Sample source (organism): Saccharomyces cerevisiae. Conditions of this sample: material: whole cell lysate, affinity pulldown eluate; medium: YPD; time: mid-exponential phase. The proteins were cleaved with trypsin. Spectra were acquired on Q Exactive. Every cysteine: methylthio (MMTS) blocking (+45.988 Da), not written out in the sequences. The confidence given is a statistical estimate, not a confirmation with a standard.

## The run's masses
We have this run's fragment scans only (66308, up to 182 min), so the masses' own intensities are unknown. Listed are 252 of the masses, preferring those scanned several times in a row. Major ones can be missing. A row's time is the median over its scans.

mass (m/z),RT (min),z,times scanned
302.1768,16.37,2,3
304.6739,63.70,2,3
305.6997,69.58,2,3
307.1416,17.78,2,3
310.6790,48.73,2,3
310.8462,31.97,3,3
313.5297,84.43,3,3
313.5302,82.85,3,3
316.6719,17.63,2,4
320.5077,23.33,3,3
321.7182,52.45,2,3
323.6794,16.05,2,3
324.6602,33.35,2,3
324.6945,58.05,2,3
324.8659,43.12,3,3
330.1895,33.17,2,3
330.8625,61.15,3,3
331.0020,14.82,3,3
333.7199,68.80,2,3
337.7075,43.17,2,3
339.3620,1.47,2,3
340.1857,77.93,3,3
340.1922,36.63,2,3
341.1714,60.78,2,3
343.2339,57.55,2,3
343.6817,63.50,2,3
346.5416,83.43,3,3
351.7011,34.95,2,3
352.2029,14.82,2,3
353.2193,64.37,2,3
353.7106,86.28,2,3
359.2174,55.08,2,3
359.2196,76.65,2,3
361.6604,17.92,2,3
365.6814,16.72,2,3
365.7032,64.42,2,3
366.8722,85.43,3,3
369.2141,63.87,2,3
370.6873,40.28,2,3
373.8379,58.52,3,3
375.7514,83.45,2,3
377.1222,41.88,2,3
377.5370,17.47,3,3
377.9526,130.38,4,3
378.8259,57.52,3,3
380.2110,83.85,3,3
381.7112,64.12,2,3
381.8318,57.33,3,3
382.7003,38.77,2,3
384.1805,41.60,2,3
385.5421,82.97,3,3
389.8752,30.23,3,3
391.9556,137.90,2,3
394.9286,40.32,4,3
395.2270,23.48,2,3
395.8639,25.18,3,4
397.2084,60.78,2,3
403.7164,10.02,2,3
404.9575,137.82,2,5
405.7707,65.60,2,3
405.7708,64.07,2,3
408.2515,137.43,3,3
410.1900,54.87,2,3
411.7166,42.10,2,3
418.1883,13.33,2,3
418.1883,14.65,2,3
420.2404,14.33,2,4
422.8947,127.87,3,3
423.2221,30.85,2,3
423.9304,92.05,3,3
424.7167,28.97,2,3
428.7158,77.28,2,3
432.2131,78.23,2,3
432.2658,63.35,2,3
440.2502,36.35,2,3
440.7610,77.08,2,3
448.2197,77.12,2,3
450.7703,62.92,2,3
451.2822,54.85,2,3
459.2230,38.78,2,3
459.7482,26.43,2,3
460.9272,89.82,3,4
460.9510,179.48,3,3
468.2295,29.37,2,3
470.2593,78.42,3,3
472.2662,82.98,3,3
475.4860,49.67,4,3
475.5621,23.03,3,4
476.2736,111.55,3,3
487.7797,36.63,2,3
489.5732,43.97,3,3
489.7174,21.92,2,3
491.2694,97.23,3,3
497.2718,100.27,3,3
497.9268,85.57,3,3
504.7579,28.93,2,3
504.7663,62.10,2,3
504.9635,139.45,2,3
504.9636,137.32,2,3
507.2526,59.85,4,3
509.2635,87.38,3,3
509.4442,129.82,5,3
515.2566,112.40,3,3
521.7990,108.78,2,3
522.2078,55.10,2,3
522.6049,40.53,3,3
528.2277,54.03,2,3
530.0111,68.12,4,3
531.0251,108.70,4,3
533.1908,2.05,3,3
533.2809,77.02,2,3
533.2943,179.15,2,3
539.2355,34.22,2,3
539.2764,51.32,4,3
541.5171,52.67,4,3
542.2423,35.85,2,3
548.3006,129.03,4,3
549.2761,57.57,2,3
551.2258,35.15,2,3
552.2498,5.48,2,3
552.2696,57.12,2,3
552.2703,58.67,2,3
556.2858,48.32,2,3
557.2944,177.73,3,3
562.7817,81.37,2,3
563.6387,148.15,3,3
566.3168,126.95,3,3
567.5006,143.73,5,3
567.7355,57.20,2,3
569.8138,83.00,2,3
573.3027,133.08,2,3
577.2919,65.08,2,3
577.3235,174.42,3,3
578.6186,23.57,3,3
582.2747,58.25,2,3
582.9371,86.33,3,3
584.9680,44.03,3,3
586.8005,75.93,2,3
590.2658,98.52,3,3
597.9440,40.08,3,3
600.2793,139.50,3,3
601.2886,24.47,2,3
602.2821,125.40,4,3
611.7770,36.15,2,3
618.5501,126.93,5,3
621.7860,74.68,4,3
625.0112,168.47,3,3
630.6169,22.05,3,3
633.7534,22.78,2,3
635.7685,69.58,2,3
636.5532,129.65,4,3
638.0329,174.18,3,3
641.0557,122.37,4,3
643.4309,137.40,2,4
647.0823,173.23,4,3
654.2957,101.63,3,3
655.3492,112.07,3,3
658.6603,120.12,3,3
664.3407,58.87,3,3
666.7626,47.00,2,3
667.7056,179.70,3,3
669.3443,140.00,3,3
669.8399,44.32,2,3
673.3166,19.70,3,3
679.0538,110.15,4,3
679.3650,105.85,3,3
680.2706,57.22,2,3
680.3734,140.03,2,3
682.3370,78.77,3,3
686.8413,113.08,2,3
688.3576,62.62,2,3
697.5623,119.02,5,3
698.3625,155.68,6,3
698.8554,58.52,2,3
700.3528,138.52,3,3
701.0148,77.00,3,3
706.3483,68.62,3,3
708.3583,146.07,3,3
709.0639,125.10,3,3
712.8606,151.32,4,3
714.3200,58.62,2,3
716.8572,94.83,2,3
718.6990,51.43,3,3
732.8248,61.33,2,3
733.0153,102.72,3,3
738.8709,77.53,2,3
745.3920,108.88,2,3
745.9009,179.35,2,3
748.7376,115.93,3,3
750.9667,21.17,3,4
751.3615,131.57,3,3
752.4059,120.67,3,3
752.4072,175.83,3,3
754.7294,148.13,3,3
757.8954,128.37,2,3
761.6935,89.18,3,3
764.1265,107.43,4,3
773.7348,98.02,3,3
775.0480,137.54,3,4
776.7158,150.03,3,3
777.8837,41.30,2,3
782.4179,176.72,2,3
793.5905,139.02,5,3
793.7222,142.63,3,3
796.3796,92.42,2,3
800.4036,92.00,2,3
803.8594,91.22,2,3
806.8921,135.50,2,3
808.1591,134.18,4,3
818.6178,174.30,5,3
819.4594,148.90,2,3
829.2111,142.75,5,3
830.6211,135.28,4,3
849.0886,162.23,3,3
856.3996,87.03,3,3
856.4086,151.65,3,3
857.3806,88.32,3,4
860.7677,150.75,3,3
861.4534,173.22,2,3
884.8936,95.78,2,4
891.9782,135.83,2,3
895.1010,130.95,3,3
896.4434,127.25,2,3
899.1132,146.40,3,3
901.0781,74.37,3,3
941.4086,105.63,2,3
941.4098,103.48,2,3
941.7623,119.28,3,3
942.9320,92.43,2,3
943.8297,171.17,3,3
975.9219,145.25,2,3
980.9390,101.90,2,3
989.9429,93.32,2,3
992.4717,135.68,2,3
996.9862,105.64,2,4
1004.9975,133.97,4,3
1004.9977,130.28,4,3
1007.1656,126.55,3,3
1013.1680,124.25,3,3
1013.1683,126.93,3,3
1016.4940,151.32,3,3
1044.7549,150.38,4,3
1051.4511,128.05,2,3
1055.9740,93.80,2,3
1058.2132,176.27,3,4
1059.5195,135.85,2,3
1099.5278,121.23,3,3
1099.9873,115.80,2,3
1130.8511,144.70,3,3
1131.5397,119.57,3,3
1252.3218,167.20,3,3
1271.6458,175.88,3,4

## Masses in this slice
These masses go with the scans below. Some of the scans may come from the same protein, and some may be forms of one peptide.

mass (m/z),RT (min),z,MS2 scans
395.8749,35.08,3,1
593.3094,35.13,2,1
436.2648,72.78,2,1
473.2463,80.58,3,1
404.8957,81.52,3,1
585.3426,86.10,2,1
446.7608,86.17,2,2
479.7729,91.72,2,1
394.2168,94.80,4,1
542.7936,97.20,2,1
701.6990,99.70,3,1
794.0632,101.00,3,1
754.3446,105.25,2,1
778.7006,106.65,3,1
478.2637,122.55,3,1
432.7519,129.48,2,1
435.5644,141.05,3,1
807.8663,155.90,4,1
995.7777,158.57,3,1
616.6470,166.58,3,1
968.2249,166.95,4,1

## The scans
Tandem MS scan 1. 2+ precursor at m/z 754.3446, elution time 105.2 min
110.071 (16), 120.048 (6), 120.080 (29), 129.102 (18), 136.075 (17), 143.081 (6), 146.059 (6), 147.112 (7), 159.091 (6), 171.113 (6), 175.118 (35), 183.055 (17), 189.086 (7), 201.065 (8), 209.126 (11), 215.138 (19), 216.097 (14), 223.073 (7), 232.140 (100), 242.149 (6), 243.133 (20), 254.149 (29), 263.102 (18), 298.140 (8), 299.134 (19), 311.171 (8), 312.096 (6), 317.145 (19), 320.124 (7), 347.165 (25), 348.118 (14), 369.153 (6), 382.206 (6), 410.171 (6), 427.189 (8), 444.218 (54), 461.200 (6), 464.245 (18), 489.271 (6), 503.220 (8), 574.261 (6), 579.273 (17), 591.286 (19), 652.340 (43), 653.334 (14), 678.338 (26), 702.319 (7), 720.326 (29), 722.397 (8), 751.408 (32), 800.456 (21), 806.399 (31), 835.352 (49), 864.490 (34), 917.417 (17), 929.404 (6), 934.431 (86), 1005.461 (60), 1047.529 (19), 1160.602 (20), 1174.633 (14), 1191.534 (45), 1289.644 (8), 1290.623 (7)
Likeliest peptide: TSQWAVDEFPN[+0.9840]GR
P(correct): 0.99
From: Methylenetetrahydrofolate reductase 2 (MET13, P53128)
Peak assignments: 120.080 (Imm-F) | 159.091 (Imm-W) | 171.113 (internal AV) | 175.118 (y1) | 189.086 (b2) | 216.097 (internal SQ) | 232.140 (y2) | 299.134 (b3-H2O) | 317.145 (b3) | 347.165 (y3) | 427.189 (y4-NH3) | 444.218 (y4) | 503.220 (b4) | 574.261 (b5) | 591.286 (y5) | 702.319 (y6-H2O) | 720.326 (y6) | 835.352 (y7) | 934.431 (y8) | 1005.461 (y9) | 1191.534 (y10)

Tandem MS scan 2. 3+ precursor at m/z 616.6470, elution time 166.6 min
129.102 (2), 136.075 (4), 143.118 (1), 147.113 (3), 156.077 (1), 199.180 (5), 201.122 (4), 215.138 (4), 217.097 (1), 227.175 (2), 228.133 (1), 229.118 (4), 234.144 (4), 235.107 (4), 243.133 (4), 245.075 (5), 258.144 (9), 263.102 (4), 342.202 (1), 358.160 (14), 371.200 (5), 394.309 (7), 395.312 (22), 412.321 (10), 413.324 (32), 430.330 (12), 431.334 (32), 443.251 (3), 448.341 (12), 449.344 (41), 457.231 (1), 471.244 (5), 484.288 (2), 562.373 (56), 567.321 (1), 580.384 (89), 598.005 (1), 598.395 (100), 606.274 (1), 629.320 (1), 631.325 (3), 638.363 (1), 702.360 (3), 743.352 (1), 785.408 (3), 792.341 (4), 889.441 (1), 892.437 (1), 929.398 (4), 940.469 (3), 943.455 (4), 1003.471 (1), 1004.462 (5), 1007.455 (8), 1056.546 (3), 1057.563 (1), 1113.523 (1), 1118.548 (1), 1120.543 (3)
Likeliest peptide: SGIIEDLIDW[+3.9949]AM[+15.9949]LHSK
P(correct): 0.40
Other possibilities: another sequence or form (0.60)
From: Inorganic phosphate transporter PHO86 (PHO86, P46956), if the peptide is right
Peak assignments: 129.102 (y1-H2O) | 147.113 (y1) | 234.144 (y2) | 258.144 (b3) | 371.200 (y3) | 484.288 (y4) | 567.321 (y5-CH4SO) | 631.325 (y5) | 638.363 (y6-CH4SO) | 702.360 (y6) | 892.437 (y7) | 943.455 (y8-CH4SO) | 1007.455 (y8) | 1056.546 (y9-CH4SO) | 1120.543 (y9)

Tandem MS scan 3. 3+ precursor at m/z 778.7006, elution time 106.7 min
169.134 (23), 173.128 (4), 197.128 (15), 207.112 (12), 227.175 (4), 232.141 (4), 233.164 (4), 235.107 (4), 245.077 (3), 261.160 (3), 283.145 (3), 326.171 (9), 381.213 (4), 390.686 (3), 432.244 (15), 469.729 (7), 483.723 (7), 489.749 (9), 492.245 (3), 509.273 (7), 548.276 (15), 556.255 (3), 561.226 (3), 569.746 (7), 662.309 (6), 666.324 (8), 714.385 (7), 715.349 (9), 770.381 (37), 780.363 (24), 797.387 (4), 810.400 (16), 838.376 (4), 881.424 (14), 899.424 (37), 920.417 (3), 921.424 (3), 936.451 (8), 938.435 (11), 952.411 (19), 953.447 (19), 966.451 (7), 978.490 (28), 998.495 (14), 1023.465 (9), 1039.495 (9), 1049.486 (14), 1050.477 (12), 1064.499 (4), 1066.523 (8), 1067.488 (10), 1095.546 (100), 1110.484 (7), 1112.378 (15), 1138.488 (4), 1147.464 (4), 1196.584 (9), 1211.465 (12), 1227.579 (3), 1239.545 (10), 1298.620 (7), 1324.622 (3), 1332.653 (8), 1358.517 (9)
Likeliest peptide: GDPPRDAENWTPVEGGFQYAK
P(correct): 0.90
From: Methylenetetrahydrofolate reductase 2 (MET13, P53128)
Peak assignments: 169.134 (internal PV-CO) | 197.128 (internal PV) | 207.112 (internal YA-CO) | 235.107 (internal YA) | 326.171 (internal PVE) | 381.213 (y3) | 492.245 (y4-NH3) | 509.273 (y4) | 548.276 (y10++) | 569.746 (b10++) | 666.324 (internal PPRDAE) | 770.381 (y7) | 899.424 (y8) | 952.411 (b9) | 998.495 (y9) | 1095.546 (y10) | 1138.488 (b10) | 1196.584 (y11) | 1239.545 (b11)

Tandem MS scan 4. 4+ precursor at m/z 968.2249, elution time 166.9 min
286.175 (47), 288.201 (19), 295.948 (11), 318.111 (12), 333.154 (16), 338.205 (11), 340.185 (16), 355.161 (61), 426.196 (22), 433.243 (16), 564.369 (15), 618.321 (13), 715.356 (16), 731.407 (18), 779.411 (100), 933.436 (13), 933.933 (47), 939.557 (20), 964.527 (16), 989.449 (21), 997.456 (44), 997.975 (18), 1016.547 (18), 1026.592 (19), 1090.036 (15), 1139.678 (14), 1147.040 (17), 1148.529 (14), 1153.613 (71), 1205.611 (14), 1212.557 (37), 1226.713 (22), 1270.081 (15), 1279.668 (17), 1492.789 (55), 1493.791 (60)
Likeliest peptide: SVVFGQITSGLDQLMDAIQYTETDEYGKPQHELR selected as M+1
P(correct): 0.90
From: Peptidyl-prolyl cis-trans isomerase CPR4 (CPR4, P25334)
Peak assignments: 286.175 (b3) | 288.201 (y2) | 318.111 (internal MDA) | 333.154 (internal FGQ) | 433.243 (b4) | 618.321 (b6) | 731.407 (b7) | 779.411 (y6) | 933.436 (y15++) | 933.933 (y15++ M+1) | 964.527 (y8) | 997.456 (y16++) | 1147.040 (y19++) | 1212.557 (y20++)

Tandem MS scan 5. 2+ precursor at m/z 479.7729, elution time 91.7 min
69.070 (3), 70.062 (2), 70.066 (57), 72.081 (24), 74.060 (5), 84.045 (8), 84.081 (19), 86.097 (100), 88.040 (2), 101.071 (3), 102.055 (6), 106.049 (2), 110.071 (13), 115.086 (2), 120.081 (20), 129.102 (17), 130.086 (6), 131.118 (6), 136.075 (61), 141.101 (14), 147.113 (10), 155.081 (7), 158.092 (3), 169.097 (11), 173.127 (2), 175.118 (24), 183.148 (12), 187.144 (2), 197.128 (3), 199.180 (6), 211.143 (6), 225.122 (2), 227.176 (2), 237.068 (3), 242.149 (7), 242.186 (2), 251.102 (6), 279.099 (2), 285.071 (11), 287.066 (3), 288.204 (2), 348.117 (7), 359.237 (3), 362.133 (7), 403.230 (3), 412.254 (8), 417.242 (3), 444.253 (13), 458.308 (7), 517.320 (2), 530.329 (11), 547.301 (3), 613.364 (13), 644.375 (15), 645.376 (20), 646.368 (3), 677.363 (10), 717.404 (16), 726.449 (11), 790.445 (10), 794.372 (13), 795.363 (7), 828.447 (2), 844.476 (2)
Likeliest peptide: APLM[+15.9949]ILER
P(correct): 0.99
From: Methylenetetrahydrofolate reductase 2 (MET13, P53128)
Peak assignments: 70.066 (Imm-P) | 84.045 (Imm-E-H2O) | 86.097 (Imm-L/I) | 102.055 (Imm-E) | 141.101 (a2) | 158.092 (y1-NH3) | 169.097 (b2) | 175.118 (y1) | 412.254 (y7-CH4SO++) | 417.242 (y3) | 444.253 (y7++) | 530.329 (y4) | 613.364 (y5-CH4SO) | 677.363 (y5) | 726.449 (y6-CH4SO) | 790.445 (y6)

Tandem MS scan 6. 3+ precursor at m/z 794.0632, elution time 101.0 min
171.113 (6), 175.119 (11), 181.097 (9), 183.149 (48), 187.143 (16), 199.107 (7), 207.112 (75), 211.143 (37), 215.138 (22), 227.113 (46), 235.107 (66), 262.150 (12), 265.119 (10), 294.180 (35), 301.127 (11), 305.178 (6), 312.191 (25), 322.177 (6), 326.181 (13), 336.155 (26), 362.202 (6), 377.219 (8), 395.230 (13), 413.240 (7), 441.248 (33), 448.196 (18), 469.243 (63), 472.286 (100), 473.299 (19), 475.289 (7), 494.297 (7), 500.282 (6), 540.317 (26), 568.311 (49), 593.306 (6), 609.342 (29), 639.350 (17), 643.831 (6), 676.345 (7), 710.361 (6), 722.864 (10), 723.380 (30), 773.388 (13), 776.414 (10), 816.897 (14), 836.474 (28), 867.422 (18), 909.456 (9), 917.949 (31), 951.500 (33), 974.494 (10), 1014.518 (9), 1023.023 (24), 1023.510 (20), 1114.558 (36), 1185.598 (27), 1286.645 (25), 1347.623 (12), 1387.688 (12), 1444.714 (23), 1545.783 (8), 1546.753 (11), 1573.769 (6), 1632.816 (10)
Likeliest peptide: AYTPLTTSTGTTAYDLNHPISR
P(correct): 0.99
From: Peptidyl-prolyl cis-trans isomerase CPR4 (CPR4, P25334)
Peak assignments: 171.113 (internal TP-CO) | 175.119 (y1) | 181.097 (internal TP-H2O) | 183.149 (internal PL-CO) | 187.143 (internal LT-CO) | 199.107 (internal TP) | 207.112 (a2) | 211.143 (internal PL) | 215.138 (internal LT) | 235.107 (b2) | 262.150 (y2) | 265.119 (internal YT) | 294.180 (internal TPL-H2O) | 305.178 (y5++) | 312.191 (internal TPL) | 336.155 (b3) | 362.202 (y6++) | 413.240 (internal TPLT) | 472.286 (y4) | 593.306 (y10++) | 609.342 (y5) | 643.831 (y11++) | 722.864 (y13++) | 723.380 (y6) | 773.388 (y14++) | 816.897 (y15++) | 836.474 (y7) | 867.422 (y16++) | 917.949 (y17++) | 951.500 (y8) | 974.494 (y18++) | 1014.518 (y19-NH3++) | 1023.023 (y19++) | 1114.558 (y9) | 1185.598 (y10) | 1286.645 (y11) | 1387.688 (y12) | 1444.714 (y13) | 1545.783 (y14) | 1632.816 (y15)

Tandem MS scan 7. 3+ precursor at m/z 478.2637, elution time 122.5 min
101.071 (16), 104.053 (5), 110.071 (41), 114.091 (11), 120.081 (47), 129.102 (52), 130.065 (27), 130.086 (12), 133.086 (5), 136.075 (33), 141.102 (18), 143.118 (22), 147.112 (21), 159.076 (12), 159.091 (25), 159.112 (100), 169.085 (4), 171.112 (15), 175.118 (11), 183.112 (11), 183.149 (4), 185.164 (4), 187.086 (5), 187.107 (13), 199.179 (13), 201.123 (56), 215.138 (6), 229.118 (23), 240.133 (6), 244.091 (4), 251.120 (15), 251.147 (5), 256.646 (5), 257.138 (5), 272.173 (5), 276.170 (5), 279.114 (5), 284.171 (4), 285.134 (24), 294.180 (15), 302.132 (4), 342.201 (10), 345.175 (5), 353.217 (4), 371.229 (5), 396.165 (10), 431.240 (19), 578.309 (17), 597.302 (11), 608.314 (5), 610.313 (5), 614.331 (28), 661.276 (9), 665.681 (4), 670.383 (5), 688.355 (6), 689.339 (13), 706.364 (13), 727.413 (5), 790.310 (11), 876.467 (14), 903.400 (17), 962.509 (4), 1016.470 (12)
Likeliest peptide: KELWGLQFHFK
P(correct): 0.99
From: Inorganic phosphate transporter PHO86 (PHO86, P46956)
Peak assignments: 101.071 (Imm-Q) | 110.071 (Imm-H) | 120.081 (Imm-F) | 129.102 (y1-H2O) | 130.086 (y1-NH3) | 147.112 (y1) | 159.091 (Imm-W) | 240.133 (b2-H2O) | 276.170 (y2-H2O) | 294.180 (y2) | 345.175 (y5-NH3++) | 353.217 (b3-H2O) | 371.229 (b3) | 431.240 (y3) | 578.309 (y4) | 597.302 (b5-NH3) | 614.331 (b5) | 689.339 (y5-NH3) | 706.364 (y5) | 727.413 (b6) | 876.467 (y7)

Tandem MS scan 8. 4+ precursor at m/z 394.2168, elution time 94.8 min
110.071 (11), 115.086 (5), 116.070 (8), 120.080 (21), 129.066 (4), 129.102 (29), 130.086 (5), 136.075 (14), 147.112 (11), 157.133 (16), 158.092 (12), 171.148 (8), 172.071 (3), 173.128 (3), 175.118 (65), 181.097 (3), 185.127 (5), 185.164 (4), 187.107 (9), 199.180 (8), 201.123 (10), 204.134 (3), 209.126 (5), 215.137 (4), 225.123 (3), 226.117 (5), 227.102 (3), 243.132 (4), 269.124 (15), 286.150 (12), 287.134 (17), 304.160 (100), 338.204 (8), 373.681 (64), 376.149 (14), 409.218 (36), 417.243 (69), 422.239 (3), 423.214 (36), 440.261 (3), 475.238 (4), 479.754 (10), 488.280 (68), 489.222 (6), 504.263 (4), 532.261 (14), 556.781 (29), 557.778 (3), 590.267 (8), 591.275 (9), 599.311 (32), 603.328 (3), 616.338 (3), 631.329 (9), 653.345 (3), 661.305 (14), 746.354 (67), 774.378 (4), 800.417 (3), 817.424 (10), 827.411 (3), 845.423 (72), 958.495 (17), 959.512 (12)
Likeliest peptide: SGLHHVDVLQAIER
P(correct): 0.99
From: Antiviral protein SKI8 (SKI8, Q02793)
Peak assignments: 110.071 (Imm-H) | 157.133 (internal AI-CO) | 158.092 (y1-NH3) | 175.118 (y1) | 185.127 (internal AI) | 209.126 (y3++) | 215.137 (internal IE-CO) | 225.123 (internal IE-H2O) | 243.132 (internal IE) | 286.150 (y2-H2O) | 287.134 (y2-NH3) | 304.160 (y2) | 373.681 (b7++) | 417.243 (y3) | 423.214 (b8++) | 479.754 (b9++) | 488.280 (y4) | 504.263 (a5) | 532.261 (b5) | 599.311 (y5-NH3) | 616.338 (y5) | 631.329 (b6) | 746.354 (b7) | 817.424 (a8) | 827.411 (b8-H2O) | 845.423 (b8)

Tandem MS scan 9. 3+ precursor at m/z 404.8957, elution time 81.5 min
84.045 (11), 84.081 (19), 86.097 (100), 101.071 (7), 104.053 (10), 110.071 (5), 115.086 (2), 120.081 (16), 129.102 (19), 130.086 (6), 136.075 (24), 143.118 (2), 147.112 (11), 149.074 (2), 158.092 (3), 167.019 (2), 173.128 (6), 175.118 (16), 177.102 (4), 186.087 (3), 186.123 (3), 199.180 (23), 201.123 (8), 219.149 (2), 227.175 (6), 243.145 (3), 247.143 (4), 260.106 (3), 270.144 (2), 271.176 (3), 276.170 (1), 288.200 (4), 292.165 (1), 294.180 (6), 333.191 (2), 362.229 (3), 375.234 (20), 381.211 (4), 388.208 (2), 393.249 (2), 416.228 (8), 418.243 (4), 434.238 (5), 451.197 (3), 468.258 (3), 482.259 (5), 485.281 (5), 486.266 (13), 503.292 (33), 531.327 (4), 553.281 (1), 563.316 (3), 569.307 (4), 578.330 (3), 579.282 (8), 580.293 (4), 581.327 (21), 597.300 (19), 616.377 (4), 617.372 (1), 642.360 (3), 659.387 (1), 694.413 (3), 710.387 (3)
Likeliest peptide: KGFTYIQSIR
P(correct): 0.99
From: Inorganic phosphate transporter PHO86 (PHO86, P46956)
Peak assignments: 84.045 (Imm-Q-NH3) | 84.081 (Imm-K-NH3) | 86.097 (Imm-L/I) | 101.071 (Imm-Q) | 120.081 (Imm-F) | 136.075 (Imm-Y) | 158.092 (y1-NH3) | 173.128 (internal SI-CO) | 175.118 (y1) | 186.123 (b2) | 201.123 (internal SI) | 243.145 (y4-H2O++) | 271.176 (y2-NH3) | 288.200 (y2) | 333.191 (b3) | 375.234 (y3) | 416.228 (b4-H2O) | 434.238 (b4) | 485.281 (y4-H2O) | 486.266 (y4-NH3) | 503.292 (y4) | 569.307 (a5) | 597.300 (b5) | 616.377 (y5) | 710.387 (b6)

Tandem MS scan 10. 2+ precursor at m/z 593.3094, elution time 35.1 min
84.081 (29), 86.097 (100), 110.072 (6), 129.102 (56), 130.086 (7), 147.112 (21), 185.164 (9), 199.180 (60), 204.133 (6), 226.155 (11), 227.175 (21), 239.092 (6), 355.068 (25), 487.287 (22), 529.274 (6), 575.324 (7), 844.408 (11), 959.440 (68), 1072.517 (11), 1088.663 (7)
Likeliest peptide: LLDNENPKDK
P(correct): 0.99
From: Antiviral protein SKI8 (SKI8, Q02793)
Peak assignments: 84.081 (Imm-K-NH3) | 86.097 (Imm-L/I) | 129.102 (y1-H2O) | 130.086 (y1-NH3) | 147.112 (y1) | 199.180 (a2) | 226.155 (internal PK) | 227.175 (b2) | 487.287 (y4) | 844.408 (y7) | 959.440 (y8) | 1072.517 (y9)

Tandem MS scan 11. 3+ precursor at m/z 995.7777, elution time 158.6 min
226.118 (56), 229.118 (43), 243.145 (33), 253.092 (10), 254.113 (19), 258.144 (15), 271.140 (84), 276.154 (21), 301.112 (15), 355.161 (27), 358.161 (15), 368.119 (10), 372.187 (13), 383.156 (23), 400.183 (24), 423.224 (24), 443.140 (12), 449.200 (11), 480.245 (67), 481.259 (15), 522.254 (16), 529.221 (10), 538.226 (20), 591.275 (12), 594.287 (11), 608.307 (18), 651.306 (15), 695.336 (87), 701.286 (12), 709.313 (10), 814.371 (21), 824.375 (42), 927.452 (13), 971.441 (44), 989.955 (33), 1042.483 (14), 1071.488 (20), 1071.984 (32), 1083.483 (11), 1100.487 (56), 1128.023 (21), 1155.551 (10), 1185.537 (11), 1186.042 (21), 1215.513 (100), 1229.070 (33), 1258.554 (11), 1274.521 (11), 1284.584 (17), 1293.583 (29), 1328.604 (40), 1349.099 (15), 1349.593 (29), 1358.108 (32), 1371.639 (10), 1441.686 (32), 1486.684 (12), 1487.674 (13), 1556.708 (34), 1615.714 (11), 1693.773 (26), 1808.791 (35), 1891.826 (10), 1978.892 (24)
Likeliest peptide: GNVEESDLYGIDHDLIDEFESQGFEK
P(correct): 0.99
From: Ubiquitin-conjugating enzyme E2 1 (UBC1, P21734)
Peak assignments: 229.118 (internal VE) | 243.145 (a3) | 253.092 (internal DH) | 254.113 (b3-NH3) | 258.144 (y2-H2O) | 271.140 (b3) | 276.154 (y2) | 358.161 (internal VEE) | 368.119 (internal DHD) | 372.187 (a4) | 383.156 (b4-NH3) | 400.183 (b4) | 423.224 (y3) | 449.200 (internal DLYG) | 480.245 (y4) | 529.221 (b5) | 591.275 (y5-NH3) | 608.307 (y5) | 695.336 (y6) | 824.375 (y7) | 971.441 (y8) | 989.955 (y17++) | 1071.488 (y18++) | 1071.984 (y18++ M+1) | 1100.487 (y9) | 1128.023 (y19++) | 1185.537 (y20++) | 1186.042 (y20++ M+1) | 1215.513 (y10) | 1229.070 (y21++) | 1284.584 (y22-H2O++) | 1293.583 (y22++) | 1328.604 (y11) | 1349.099 (y23-H2O++) | 1349.593 (y23-NH3++) | 1358.108 (y23++) | 1441.686 (y12) | 1556.708 (y13) | 1693.773 (y14) | 1808.791 (y15) | 1978.892 (y17)

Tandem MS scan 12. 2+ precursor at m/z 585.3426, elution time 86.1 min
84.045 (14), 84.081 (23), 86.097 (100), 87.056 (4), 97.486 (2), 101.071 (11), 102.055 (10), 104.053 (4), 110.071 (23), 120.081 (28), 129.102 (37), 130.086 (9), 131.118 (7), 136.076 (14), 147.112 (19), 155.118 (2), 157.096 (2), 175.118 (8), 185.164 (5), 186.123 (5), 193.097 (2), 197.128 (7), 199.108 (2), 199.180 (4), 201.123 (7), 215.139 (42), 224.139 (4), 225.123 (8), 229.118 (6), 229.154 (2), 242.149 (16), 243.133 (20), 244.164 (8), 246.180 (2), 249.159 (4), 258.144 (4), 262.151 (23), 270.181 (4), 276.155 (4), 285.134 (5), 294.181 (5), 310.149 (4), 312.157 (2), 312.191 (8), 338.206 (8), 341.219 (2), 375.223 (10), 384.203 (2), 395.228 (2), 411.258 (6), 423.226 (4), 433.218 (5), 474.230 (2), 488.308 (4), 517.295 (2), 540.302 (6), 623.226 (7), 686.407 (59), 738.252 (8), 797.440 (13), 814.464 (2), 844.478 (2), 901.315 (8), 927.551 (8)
Likeliest peptide: EILQPTIVEK
P(correct): 0.99
From: Methylenetetrahydrofolate reductase 2 (MET13, P53128)
Peak assignments: 84.045 (Imm-E-H2O) | 84.081 (Imm-K-NH3) | 86.097 (Imm-L/I) | 101.071 (Imm-Q) | 102.055 (a1) | 129.102 (y1-H2O) | 130.086 (y1-NH3) | 147.112 (y1) | 199.108 (internal PT) | 201.123 (internal VE-CO) | 215.139 (a2) | 225.123 (b2-H2O) | 229.118 (internal VE) | 242.149 (internal LQ) | 243.133 (b2) | 258.144 (y2-H2O) | 276.155 (y2) | 294.181 (internal PTI-H2O) | 312.191 (internal PTI) | 338.206 (b3-H2O) | 375.223 (y3) | 411.258 (internal PTIV) | 488.308 (y4) | 540.302 (internal PTIVE) | 686.407 (y6) | 797.440 (y7-NH3) | 814.464 (y7) | 927.551 (y8)

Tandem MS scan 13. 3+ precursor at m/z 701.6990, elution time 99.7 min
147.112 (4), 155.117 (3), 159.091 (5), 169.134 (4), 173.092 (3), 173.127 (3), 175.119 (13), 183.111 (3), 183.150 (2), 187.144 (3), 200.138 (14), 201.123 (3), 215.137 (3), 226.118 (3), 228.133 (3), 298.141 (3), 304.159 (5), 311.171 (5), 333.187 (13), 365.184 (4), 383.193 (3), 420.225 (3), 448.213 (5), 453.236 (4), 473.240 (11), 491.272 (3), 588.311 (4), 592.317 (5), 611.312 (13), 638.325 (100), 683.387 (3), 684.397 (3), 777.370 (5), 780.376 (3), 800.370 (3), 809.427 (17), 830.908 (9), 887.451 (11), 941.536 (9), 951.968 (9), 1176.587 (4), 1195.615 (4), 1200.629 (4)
Likeliest peptide: AKELTALLSDDERLNEER selected as M+1
P(correct): 0.90
From: Epsin-1 (ENT1, Q12518)
Peak assignments: 175.119 (y1) | 183.111 (b2-NH3) | 200.138 (b2) | 304.159 (y2) | 311.171 (b3-H2O) | 473.240 (y7++) | 780.376 (y13++) | 830.908 (y14++) | 887.451 (y15++) | 951.968 (y16++)

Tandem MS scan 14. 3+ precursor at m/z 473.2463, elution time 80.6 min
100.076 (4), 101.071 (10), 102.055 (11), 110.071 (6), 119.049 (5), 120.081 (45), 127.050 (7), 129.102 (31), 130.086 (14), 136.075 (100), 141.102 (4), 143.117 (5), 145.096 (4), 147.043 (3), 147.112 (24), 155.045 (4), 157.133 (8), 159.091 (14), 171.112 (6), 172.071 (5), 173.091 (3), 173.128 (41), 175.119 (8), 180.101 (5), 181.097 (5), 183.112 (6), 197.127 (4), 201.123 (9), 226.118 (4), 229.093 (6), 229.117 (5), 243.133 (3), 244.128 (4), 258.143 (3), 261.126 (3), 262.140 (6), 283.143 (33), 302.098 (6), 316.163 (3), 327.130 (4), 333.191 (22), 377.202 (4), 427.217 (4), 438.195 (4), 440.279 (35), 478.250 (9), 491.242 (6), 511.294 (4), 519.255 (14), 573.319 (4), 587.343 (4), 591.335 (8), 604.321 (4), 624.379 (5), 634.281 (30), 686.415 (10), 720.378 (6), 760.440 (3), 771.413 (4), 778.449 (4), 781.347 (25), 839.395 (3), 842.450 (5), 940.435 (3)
Likeliest peptide: TVNNFAM[+15.9949]LAHGVK
P(correct): 0.95
From: Peptidyl-prolyl cis-trans isomerase CPR4 (CPR4, P25334)
Peak assignments: 110.071 (Imm-H) | 120.081 (Imm-F) | 129.102 (y1-H2O) | 130.086 (y1-NH3) | 147.112 (y1) | 173.128 (a2) | 183.112 (b2-H2O) | 201.123 (b2) | 511.294 (y5) | 624.379 (y6) | 771.413 (y7) | 778.449 (y8-CH4SO) | 842.450 (y8)

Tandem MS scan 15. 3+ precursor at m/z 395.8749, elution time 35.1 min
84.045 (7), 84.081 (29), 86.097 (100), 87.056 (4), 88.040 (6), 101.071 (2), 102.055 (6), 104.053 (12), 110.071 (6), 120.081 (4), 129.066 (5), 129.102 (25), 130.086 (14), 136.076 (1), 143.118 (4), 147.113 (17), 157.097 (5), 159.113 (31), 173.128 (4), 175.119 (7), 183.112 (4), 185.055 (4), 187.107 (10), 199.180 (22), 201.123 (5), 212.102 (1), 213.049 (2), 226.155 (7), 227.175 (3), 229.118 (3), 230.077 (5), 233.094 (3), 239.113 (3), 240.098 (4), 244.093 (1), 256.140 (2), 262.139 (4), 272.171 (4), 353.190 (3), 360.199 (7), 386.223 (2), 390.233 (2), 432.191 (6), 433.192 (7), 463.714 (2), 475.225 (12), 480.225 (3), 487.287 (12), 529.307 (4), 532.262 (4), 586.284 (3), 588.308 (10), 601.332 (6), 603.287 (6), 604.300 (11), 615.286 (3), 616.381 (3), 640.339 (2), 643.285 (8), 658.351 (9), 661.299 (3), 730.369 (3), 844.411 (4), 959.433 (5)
Same neutral mass as scan 10, at another charge and at about the same time. The peaks in common include scan 10's b2, y1, y4, y7 and y8.
Likeliest peptide: LLDNENPKDK
P(correct): 0.99
From: Antiviral protein SKI8 (SKI8, Q02793)
Peak assignments: 84.045 (Imm-E-H2O) | 84.081 (Imm-K-NH3) | 86.097 (Imm-L/I) | 87.056 (Imm-N) | 88.040 (Imm-D) | 102.055 (Imm-E) | 129.102 (y1-H2O) | 130.086 (y1-NH3) | 147.113 (y1) | 187.107 (y3-NH3++) | 199.180 (a2) | 201.123 (internal LD-CO) | 212.102 (internal NP) | 226.155 (internal PK) | 227.175 (b2) | 229.118 (internal LD) | 230.077 (internal DN) | 244.093 (internal NE) | 262.139 (y2) | 390.233 (y3) | 480.225 (y8++) | 487.287 (y4) | 601.332 (y5) | 730.369 (y6) | 844.411 (y7) | 959.433 (y8)

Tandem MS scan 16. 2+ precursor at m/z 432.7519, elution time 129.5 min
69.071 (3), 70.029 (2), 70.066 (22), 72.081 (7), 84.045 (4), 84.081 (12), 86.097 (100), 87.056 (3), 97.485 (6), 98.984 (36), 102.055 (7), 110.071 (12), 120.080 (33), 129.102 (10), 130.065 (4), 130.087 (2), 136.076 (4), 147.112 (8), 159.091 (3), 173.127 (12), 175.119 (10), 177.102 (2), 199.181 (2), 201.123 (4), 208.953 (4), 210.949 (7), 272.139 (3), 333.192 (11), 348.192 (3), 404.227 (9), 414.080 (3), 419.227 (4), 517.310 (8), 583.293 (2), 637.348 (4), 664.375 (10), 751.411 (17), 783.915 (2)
Likeliest peptide: ISFLAWK
P(correct): 0.99
From: Methylenetetrahydrofolate reductase 2 (MET13, P53128)
Peak assignments: 84.081 (Imm-K-NH3) | 86.097 (Imm-L/I) | 120.080 (Imm-F) | 129.102 (y1-H2O) | 130.087 (y1-NH3) | 147.112 (y1) | 159.091 (Imm-W) | 173.127 (a2) | 201.123 (b2) | 333.192 (y2) | 348.192 (b3) | 404.227 (y3) | 419.227 (internal SFLA) | 517.310 (y4) | 664.375 (y5) | 751.411 (y6)

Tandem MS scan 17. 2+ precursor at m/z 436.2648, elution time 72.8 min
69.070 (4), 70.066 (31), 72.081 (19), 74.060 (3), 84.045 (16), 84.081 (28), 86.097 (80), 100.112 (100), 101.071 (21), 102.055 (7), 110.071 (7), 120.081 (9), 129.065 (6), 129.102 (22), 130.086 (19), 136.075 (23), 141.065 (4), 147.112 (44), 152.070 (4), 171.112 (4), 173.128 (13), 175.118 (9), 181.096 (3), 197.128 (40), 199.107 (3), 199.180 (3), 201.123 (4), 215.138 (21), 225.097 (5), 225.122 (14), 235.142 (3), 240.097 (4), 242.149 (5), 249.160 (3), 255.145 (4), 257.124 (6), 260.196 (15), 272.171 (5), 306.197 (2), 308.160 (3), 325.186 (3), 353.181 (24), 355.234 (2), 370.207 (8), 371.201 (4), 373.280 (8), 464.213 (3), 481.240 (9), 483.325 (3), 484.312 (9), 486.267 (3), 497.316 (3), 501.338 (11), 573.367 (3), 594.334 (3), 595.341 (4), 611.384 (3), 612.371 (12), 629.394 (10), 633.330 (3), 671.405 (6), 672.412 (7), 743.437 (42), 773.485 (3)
Likeliest peptide: ELQQLIK
P(correct): 0.99
From: Ubiquitin-conjugating enzyme E2 7 (UBC7, Q02159)
Peak assignments: 84.045 (Imm-E-H2O) | 84.081 (Imm-K-NH3) | 86.097 (Imm-L/I) | 101.071 (Imm-Q) | 102.055 (a1) | 129.102 (y1-H2O) | 130.086 (y1-NH3) | 147.112 (y1) | 215.138 (a2) | 225.122 (b2-H2O) | 260.196 (y2) | 353.181 (b3-H2O) | 355.234 (internal QLI) | 370.207 (internal LQQ) | 373.280 (y3) | 481.240 (b4-H2O) | 483.325 (y4-H2O) | 484.312 (y4-NH3) | 501.338 (y4) | 612.371 (y5-NH3) | 629.394 (y5)

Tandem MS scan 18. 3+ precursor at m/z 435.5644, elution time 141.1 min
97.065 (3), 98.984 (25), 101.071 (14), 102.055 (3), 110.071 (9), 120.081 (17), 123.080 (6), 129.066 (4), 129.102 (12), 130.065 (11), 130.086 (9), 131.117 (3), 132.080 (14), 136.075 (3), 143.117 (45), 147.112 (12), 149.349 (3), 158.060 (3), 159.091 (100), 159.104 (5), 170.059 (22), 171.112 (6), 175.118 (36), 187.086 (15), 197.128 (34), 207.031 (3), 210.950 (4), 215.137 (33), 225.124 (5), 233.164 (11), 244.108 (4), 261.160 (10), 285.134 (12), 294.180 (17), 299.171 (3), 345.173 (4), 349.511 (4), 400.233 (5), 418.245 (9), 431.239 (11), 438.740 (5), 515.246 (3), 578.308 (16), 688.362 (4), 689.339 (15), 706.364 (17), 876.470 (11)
Compared with scan 7, this peptide measures about 128.10 Da lighter. Shared peaks include scan 7's y1, y2, y3, y4, y5 and y7.
Likeliest peptide: ELWGLQFHFK
P(correct): 0.99
From: Inorganic phosphate transporter PHO86 (PHO86, P46956)
Peak assignments: 101.071 (Imm-Q) | 102.055 (a1) | 110.071 (Imm-H) | 120.081 (Imm-F) | 129.102 (y1-H2O) | 130.086 (y1-NH3) | 143.117 (internal GL-CO) | 147.112 (y1) | 159.091 (Imm-W) | 171.112 (internal GL) | 215.137 (a2) | 225.124 (b2-H2O) | 244.108 (internal WG) | 285.134 (internal FH) | 294.180 (y2) | 299.171 (internal GLQ) | 345.173 (y5-NH3++) | 431.239 (y3) | 438.740 (y7++) | 578.308 (y4) | 689.339 (y5-NH3) | 706.364 (y5) | 876.470 (y7)

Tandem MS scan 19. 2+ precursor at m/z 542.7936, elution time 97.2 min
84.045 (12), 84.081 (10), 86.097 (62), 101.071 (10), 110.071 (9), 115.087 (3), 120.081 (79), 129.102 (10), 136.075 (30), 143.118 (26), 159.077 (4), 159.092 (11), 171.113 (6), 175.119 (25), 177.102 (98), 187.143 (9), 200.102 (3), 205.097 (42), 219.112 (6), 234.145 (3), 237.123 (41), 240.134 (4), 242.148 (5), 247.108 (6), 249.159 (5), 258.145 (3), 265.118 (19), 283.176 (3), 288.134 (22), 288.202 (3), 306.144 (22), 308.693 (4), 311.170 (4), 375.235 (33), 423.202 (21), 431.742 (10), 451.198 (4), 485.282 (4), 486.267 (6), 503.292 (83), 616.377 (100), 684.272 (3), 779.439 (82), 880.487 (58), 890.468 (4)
Against scan 9, the neutral mass is about 128.09 Da lighter. Shared peaks include that scan's y1, y2, y3, y4 and y5. Shifted by that mass: that scan's b3 to 205.097 (b2 here), b4 to 306.144 (b3 here).
Likeliest peptide: GFTYIQSIR
P(correct): 0.99
From: Inorganic phosphate transporter PHO86 (PHO86, P46956)
Peak assignments: 84.045 (Imm-Q-NH3) | 86.097 (Imm-L/I) | 101.071 (Imm-Q) | 120.081 (Imm-F) | 136.075 (Imm-Y) | 175.119 (y1) | 177.102 (a2) | 205.097 (b2) | 237.123 (internal TY-CO) | 242.148 (internal IQ) | 247.108 (internal TY-H2O) | 265.118 (internal TY) | 288.134 (b3-H2O) | 288.202 (y2) | 306.144 (b3) | 308.693 (y5++) | 375.235 (y3) | 431.742 (y7-H2O++) | 451.198 (b4-H2O) | 485.282 (y4-H2O) | 486.267 (y4-NH3) | 503.292 (y4) | 616.377 (y5) | 779.439 (y6) | 880.487 (y7)

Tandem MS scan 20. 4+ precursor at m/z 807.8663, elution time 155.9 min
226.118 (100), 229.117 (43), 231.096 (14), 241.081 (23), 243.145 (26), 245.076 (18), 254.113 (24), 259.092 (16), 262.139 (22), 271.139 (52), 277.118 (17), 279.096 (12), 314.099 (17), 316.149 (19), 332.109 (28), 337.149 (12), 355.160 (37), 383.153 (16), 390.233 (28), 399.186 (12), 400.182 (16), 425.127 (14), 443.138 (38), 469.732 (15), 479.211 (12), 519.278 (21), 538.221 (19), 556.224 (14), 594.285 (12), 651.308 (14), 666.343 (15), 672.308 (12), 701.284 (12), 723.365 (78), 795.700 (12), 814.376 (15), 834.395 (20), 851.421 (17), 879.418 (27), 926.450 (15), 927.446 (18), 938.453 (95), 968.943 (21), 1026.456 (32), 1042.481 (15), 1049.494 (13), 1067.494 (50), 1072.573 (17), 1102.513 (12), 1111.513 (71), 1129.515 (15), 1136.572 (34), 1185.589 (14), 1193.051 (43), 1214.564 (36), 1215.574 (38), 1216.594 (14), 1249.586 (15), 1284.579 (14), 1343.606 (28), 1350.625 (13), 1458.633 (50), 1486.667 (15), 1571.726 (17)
Relative to scan 11, this peptide measures about 243.12 Da heavier. Shared peaks include scan 11's b3 and b4. Moved by the same mass: scan 11's y2 to 519.278 (y4 here), y3 to 666.343 (y5 here), y4 to 723.365 (y6 here), y5 to 851.421 (y7 here), y6 to 938.453 (y8 here).
Likeliest peptide: GNVEESDLYGIDHDLIDEFESQGFEKDK
P(correct): 0.99
From: Ubiquitin-conjugating enzyme E2 1 (UBC1, P21734)
Peak assignments: 229.117 (internal VE) | 231.096 (internal EE-CO) | 241.081 (internal EE-H2O) | 243.145 (a3) | 245.076 (internal DE) | 254.113 (b3-NH3) | 259.092 (internal EE) | 262.139 (y2) | 271.139 (b3) | 277.118 (internal EF) | 314.099 (internal ESD-H2O) | 316.149 (internal SDL) | 332.109 (internal ESD) | 383.153 (b4-NH3) | 390.233 (y3) | 400.182 (b4) | 469.732 (y8++) | 479.211 (internal SDLY) | 519.278 (y4) | 666.343 (y5) | 672.308 (y11++) | 723.365 (y6) | 795.700 (y20+++) | 834.395 (y7-NH3) | 851.421 (y7) | 938.453 (y8) | 968.943 (y16++) | 1026.456 (y17++) | 1049.494 (y9-H2O) | 1067.494 (y9) | 1102.513 (y19-H2O++) | 1111.513 (y19++) | 1193.051 (y20++) | 1214.564 (y10) | 1215.574 (y10 M+1) | 1249.586 (y21++) | 1343.606 (y11) | 1350.625 (y23++) | 1458.633 (y12) | 1571.726 (y13)

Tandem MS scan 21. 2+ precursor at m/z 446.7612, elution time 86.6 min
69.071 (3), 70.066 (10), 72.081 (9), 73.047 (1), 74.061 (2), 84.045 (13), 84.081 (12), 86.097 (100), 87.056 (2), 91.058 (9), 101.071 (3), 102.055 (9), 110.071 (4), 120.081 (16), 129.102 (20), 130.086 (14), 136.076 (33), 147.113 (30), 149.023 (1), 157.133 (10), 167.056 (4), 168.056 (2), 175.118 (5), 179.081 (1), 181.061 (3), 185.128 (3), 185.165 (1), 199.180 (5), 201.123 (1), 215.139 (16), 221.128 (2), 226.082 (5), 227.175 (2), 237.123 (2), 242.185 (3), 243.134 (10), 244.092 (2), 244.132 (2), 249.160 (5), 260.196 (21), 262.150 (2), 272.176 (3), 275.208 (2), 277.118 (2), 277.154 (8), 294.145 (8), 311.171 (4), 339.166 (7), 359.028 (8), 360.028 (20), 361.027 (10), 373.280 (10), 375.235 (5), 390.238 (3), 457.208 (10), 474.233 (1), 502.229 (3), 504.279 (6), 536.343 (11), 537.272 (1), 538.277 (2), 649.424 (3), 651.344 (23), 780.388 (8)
Likeliest peptide: ENLYIIK
P(correct): 0.75
Other possibilities: ENIYLLK (0.20)
Leucine and isoleucine cannot be told apart here.
From: Epsin-1 (ENT1, Q12518) (or a close relative)
Peak assignments under the best match: 84.045 (Imm-E-H2O) | 84.081 (Imm-K-NH3) | 86.097 (Imm-L/I) | 87.056 (Imm-N) | 102.055 (a1) | 129.102 (y1-H2O) | 130.086 (y1-NH3) | 136.076 (Imm-Y) | 147.113 (y1) | 199.180 (internal II-CO) | 226.082 (b2-H2O) | 227.175 (internal II) | 242.185 (y2-H2O) | 244.092 (b2) | 249.160 (internal LY-CO) | 260.196 (y2) | 277.154 (internal LY) | 339.166 (b3-H2O) | 373.280 (y3) | 390.238 (internal LYI) | 502.229 (b4-H2O) | 536.343 (y4) | 649.424 (y5)
Likely interfering peptide: IEFEISR (2+, m/z 447.24): 175.118 (y1) | 243.134 (b2) | 262.150 (y2) | 375.235 (y3) | 504.279 (y4) | 651.344 (y5) | 780.388 (y6)

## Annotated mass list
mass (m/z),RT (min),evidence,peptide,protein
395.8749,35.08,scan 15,LLDNENPKDK,SKI8
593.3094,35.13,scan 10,LLDNENPKDK,SKI8
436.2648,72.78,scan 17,ELQQLIK,UBC7
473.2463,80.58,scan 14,TVNNFAM[+15.9949]LAHGVK,CPR4
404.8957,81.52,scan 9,KGFTYIQSIR,PHO86
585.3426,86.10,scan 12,EILQPTIVEK,MET13
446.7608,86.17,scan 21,ENLYIIK (I or L uncertain),ENT1 (or a close relative)
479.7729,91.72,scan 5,APLM[+15.9949]ILER,MET13
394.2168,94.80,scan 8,SGLHHVDVLQAIER,SKI8
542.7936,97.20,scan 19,GFTYIQSIR,PHO86
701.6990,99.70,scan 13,AKELTALLSDDERLNEER selected as M+1,ENT1
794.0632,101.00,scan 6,AYTPLTTSTGTTAYDLNHPISR,CPR4
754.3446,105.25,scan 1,TSQWAVDEFPN[+0.9840]GR,MET13
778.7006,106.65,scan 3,GDPPRDAENWTPVEGGFQYAK,MET13
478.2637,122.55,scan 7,KELWGLQFHFK,PHO86
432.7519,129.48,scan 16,ISFLAWK,MET13
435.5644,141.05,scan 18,ELWGLQFHFK,PHO86
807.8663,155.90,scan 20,GNVEESDLYGIDHDLIDEFESQGFEKDK,UBC1
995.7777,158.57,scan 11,GNVEESDLYGIDHDLIDEFESQGFEK,UBC1
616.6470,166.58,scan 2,SGIIEDLIDW[+3.9949]AM[+15.9949]LHSK (only a guess),"PHO86, if the peptide is right"
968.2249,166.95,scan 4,SVVFGQITSGLDQLMDAIQYTETDEYGKPQHELR selected as M+1,CPR4

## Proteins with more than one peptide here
- Scans 1, 3, 5, 12 and 16: 5 peptides of Methylenetetrahydrofolate reductase 2 (MET13, P53128). These scans cover residues 115-135, 289-296, 345-357 and 527-543 of its 600 residues.
- Scans 4, 6 and 14: 3 peptides of Peptidyl-prolyl cis-trans isomerase CPR4 (CPR4, P25334). These scans cover residues 80-92, 186-219 and 267-288 of its 318 residues.
- Scans 7, 9, 18 and 19: 4 peptides of Inorganic phosphate transporter PHO86 (PHO86, P46956). These scans cover residues 272-281 and 296-306 of its 311 residues. Scan 2 may belong here too.
- Scans 8, 10 and 15: 2 peptides of Antiviral protein SKI8 (SKI8, Q02793). These scans cover residues 45-54 and 63-76 of its 397 residues.
- Scans 11 and 20: 2 peptides of Ubiquitin-conjugating enzyme E2 1 (UBC1, P21734). These scans cover residues 158-185 of its 215 residues.
- Scans 13 and 21: 2 peptides of Epsin-1 (ENT1, Q12518). These scans cover residues 97-103 and 126-143 of its 454 residues. 1 of the peptides could also come from a close relative.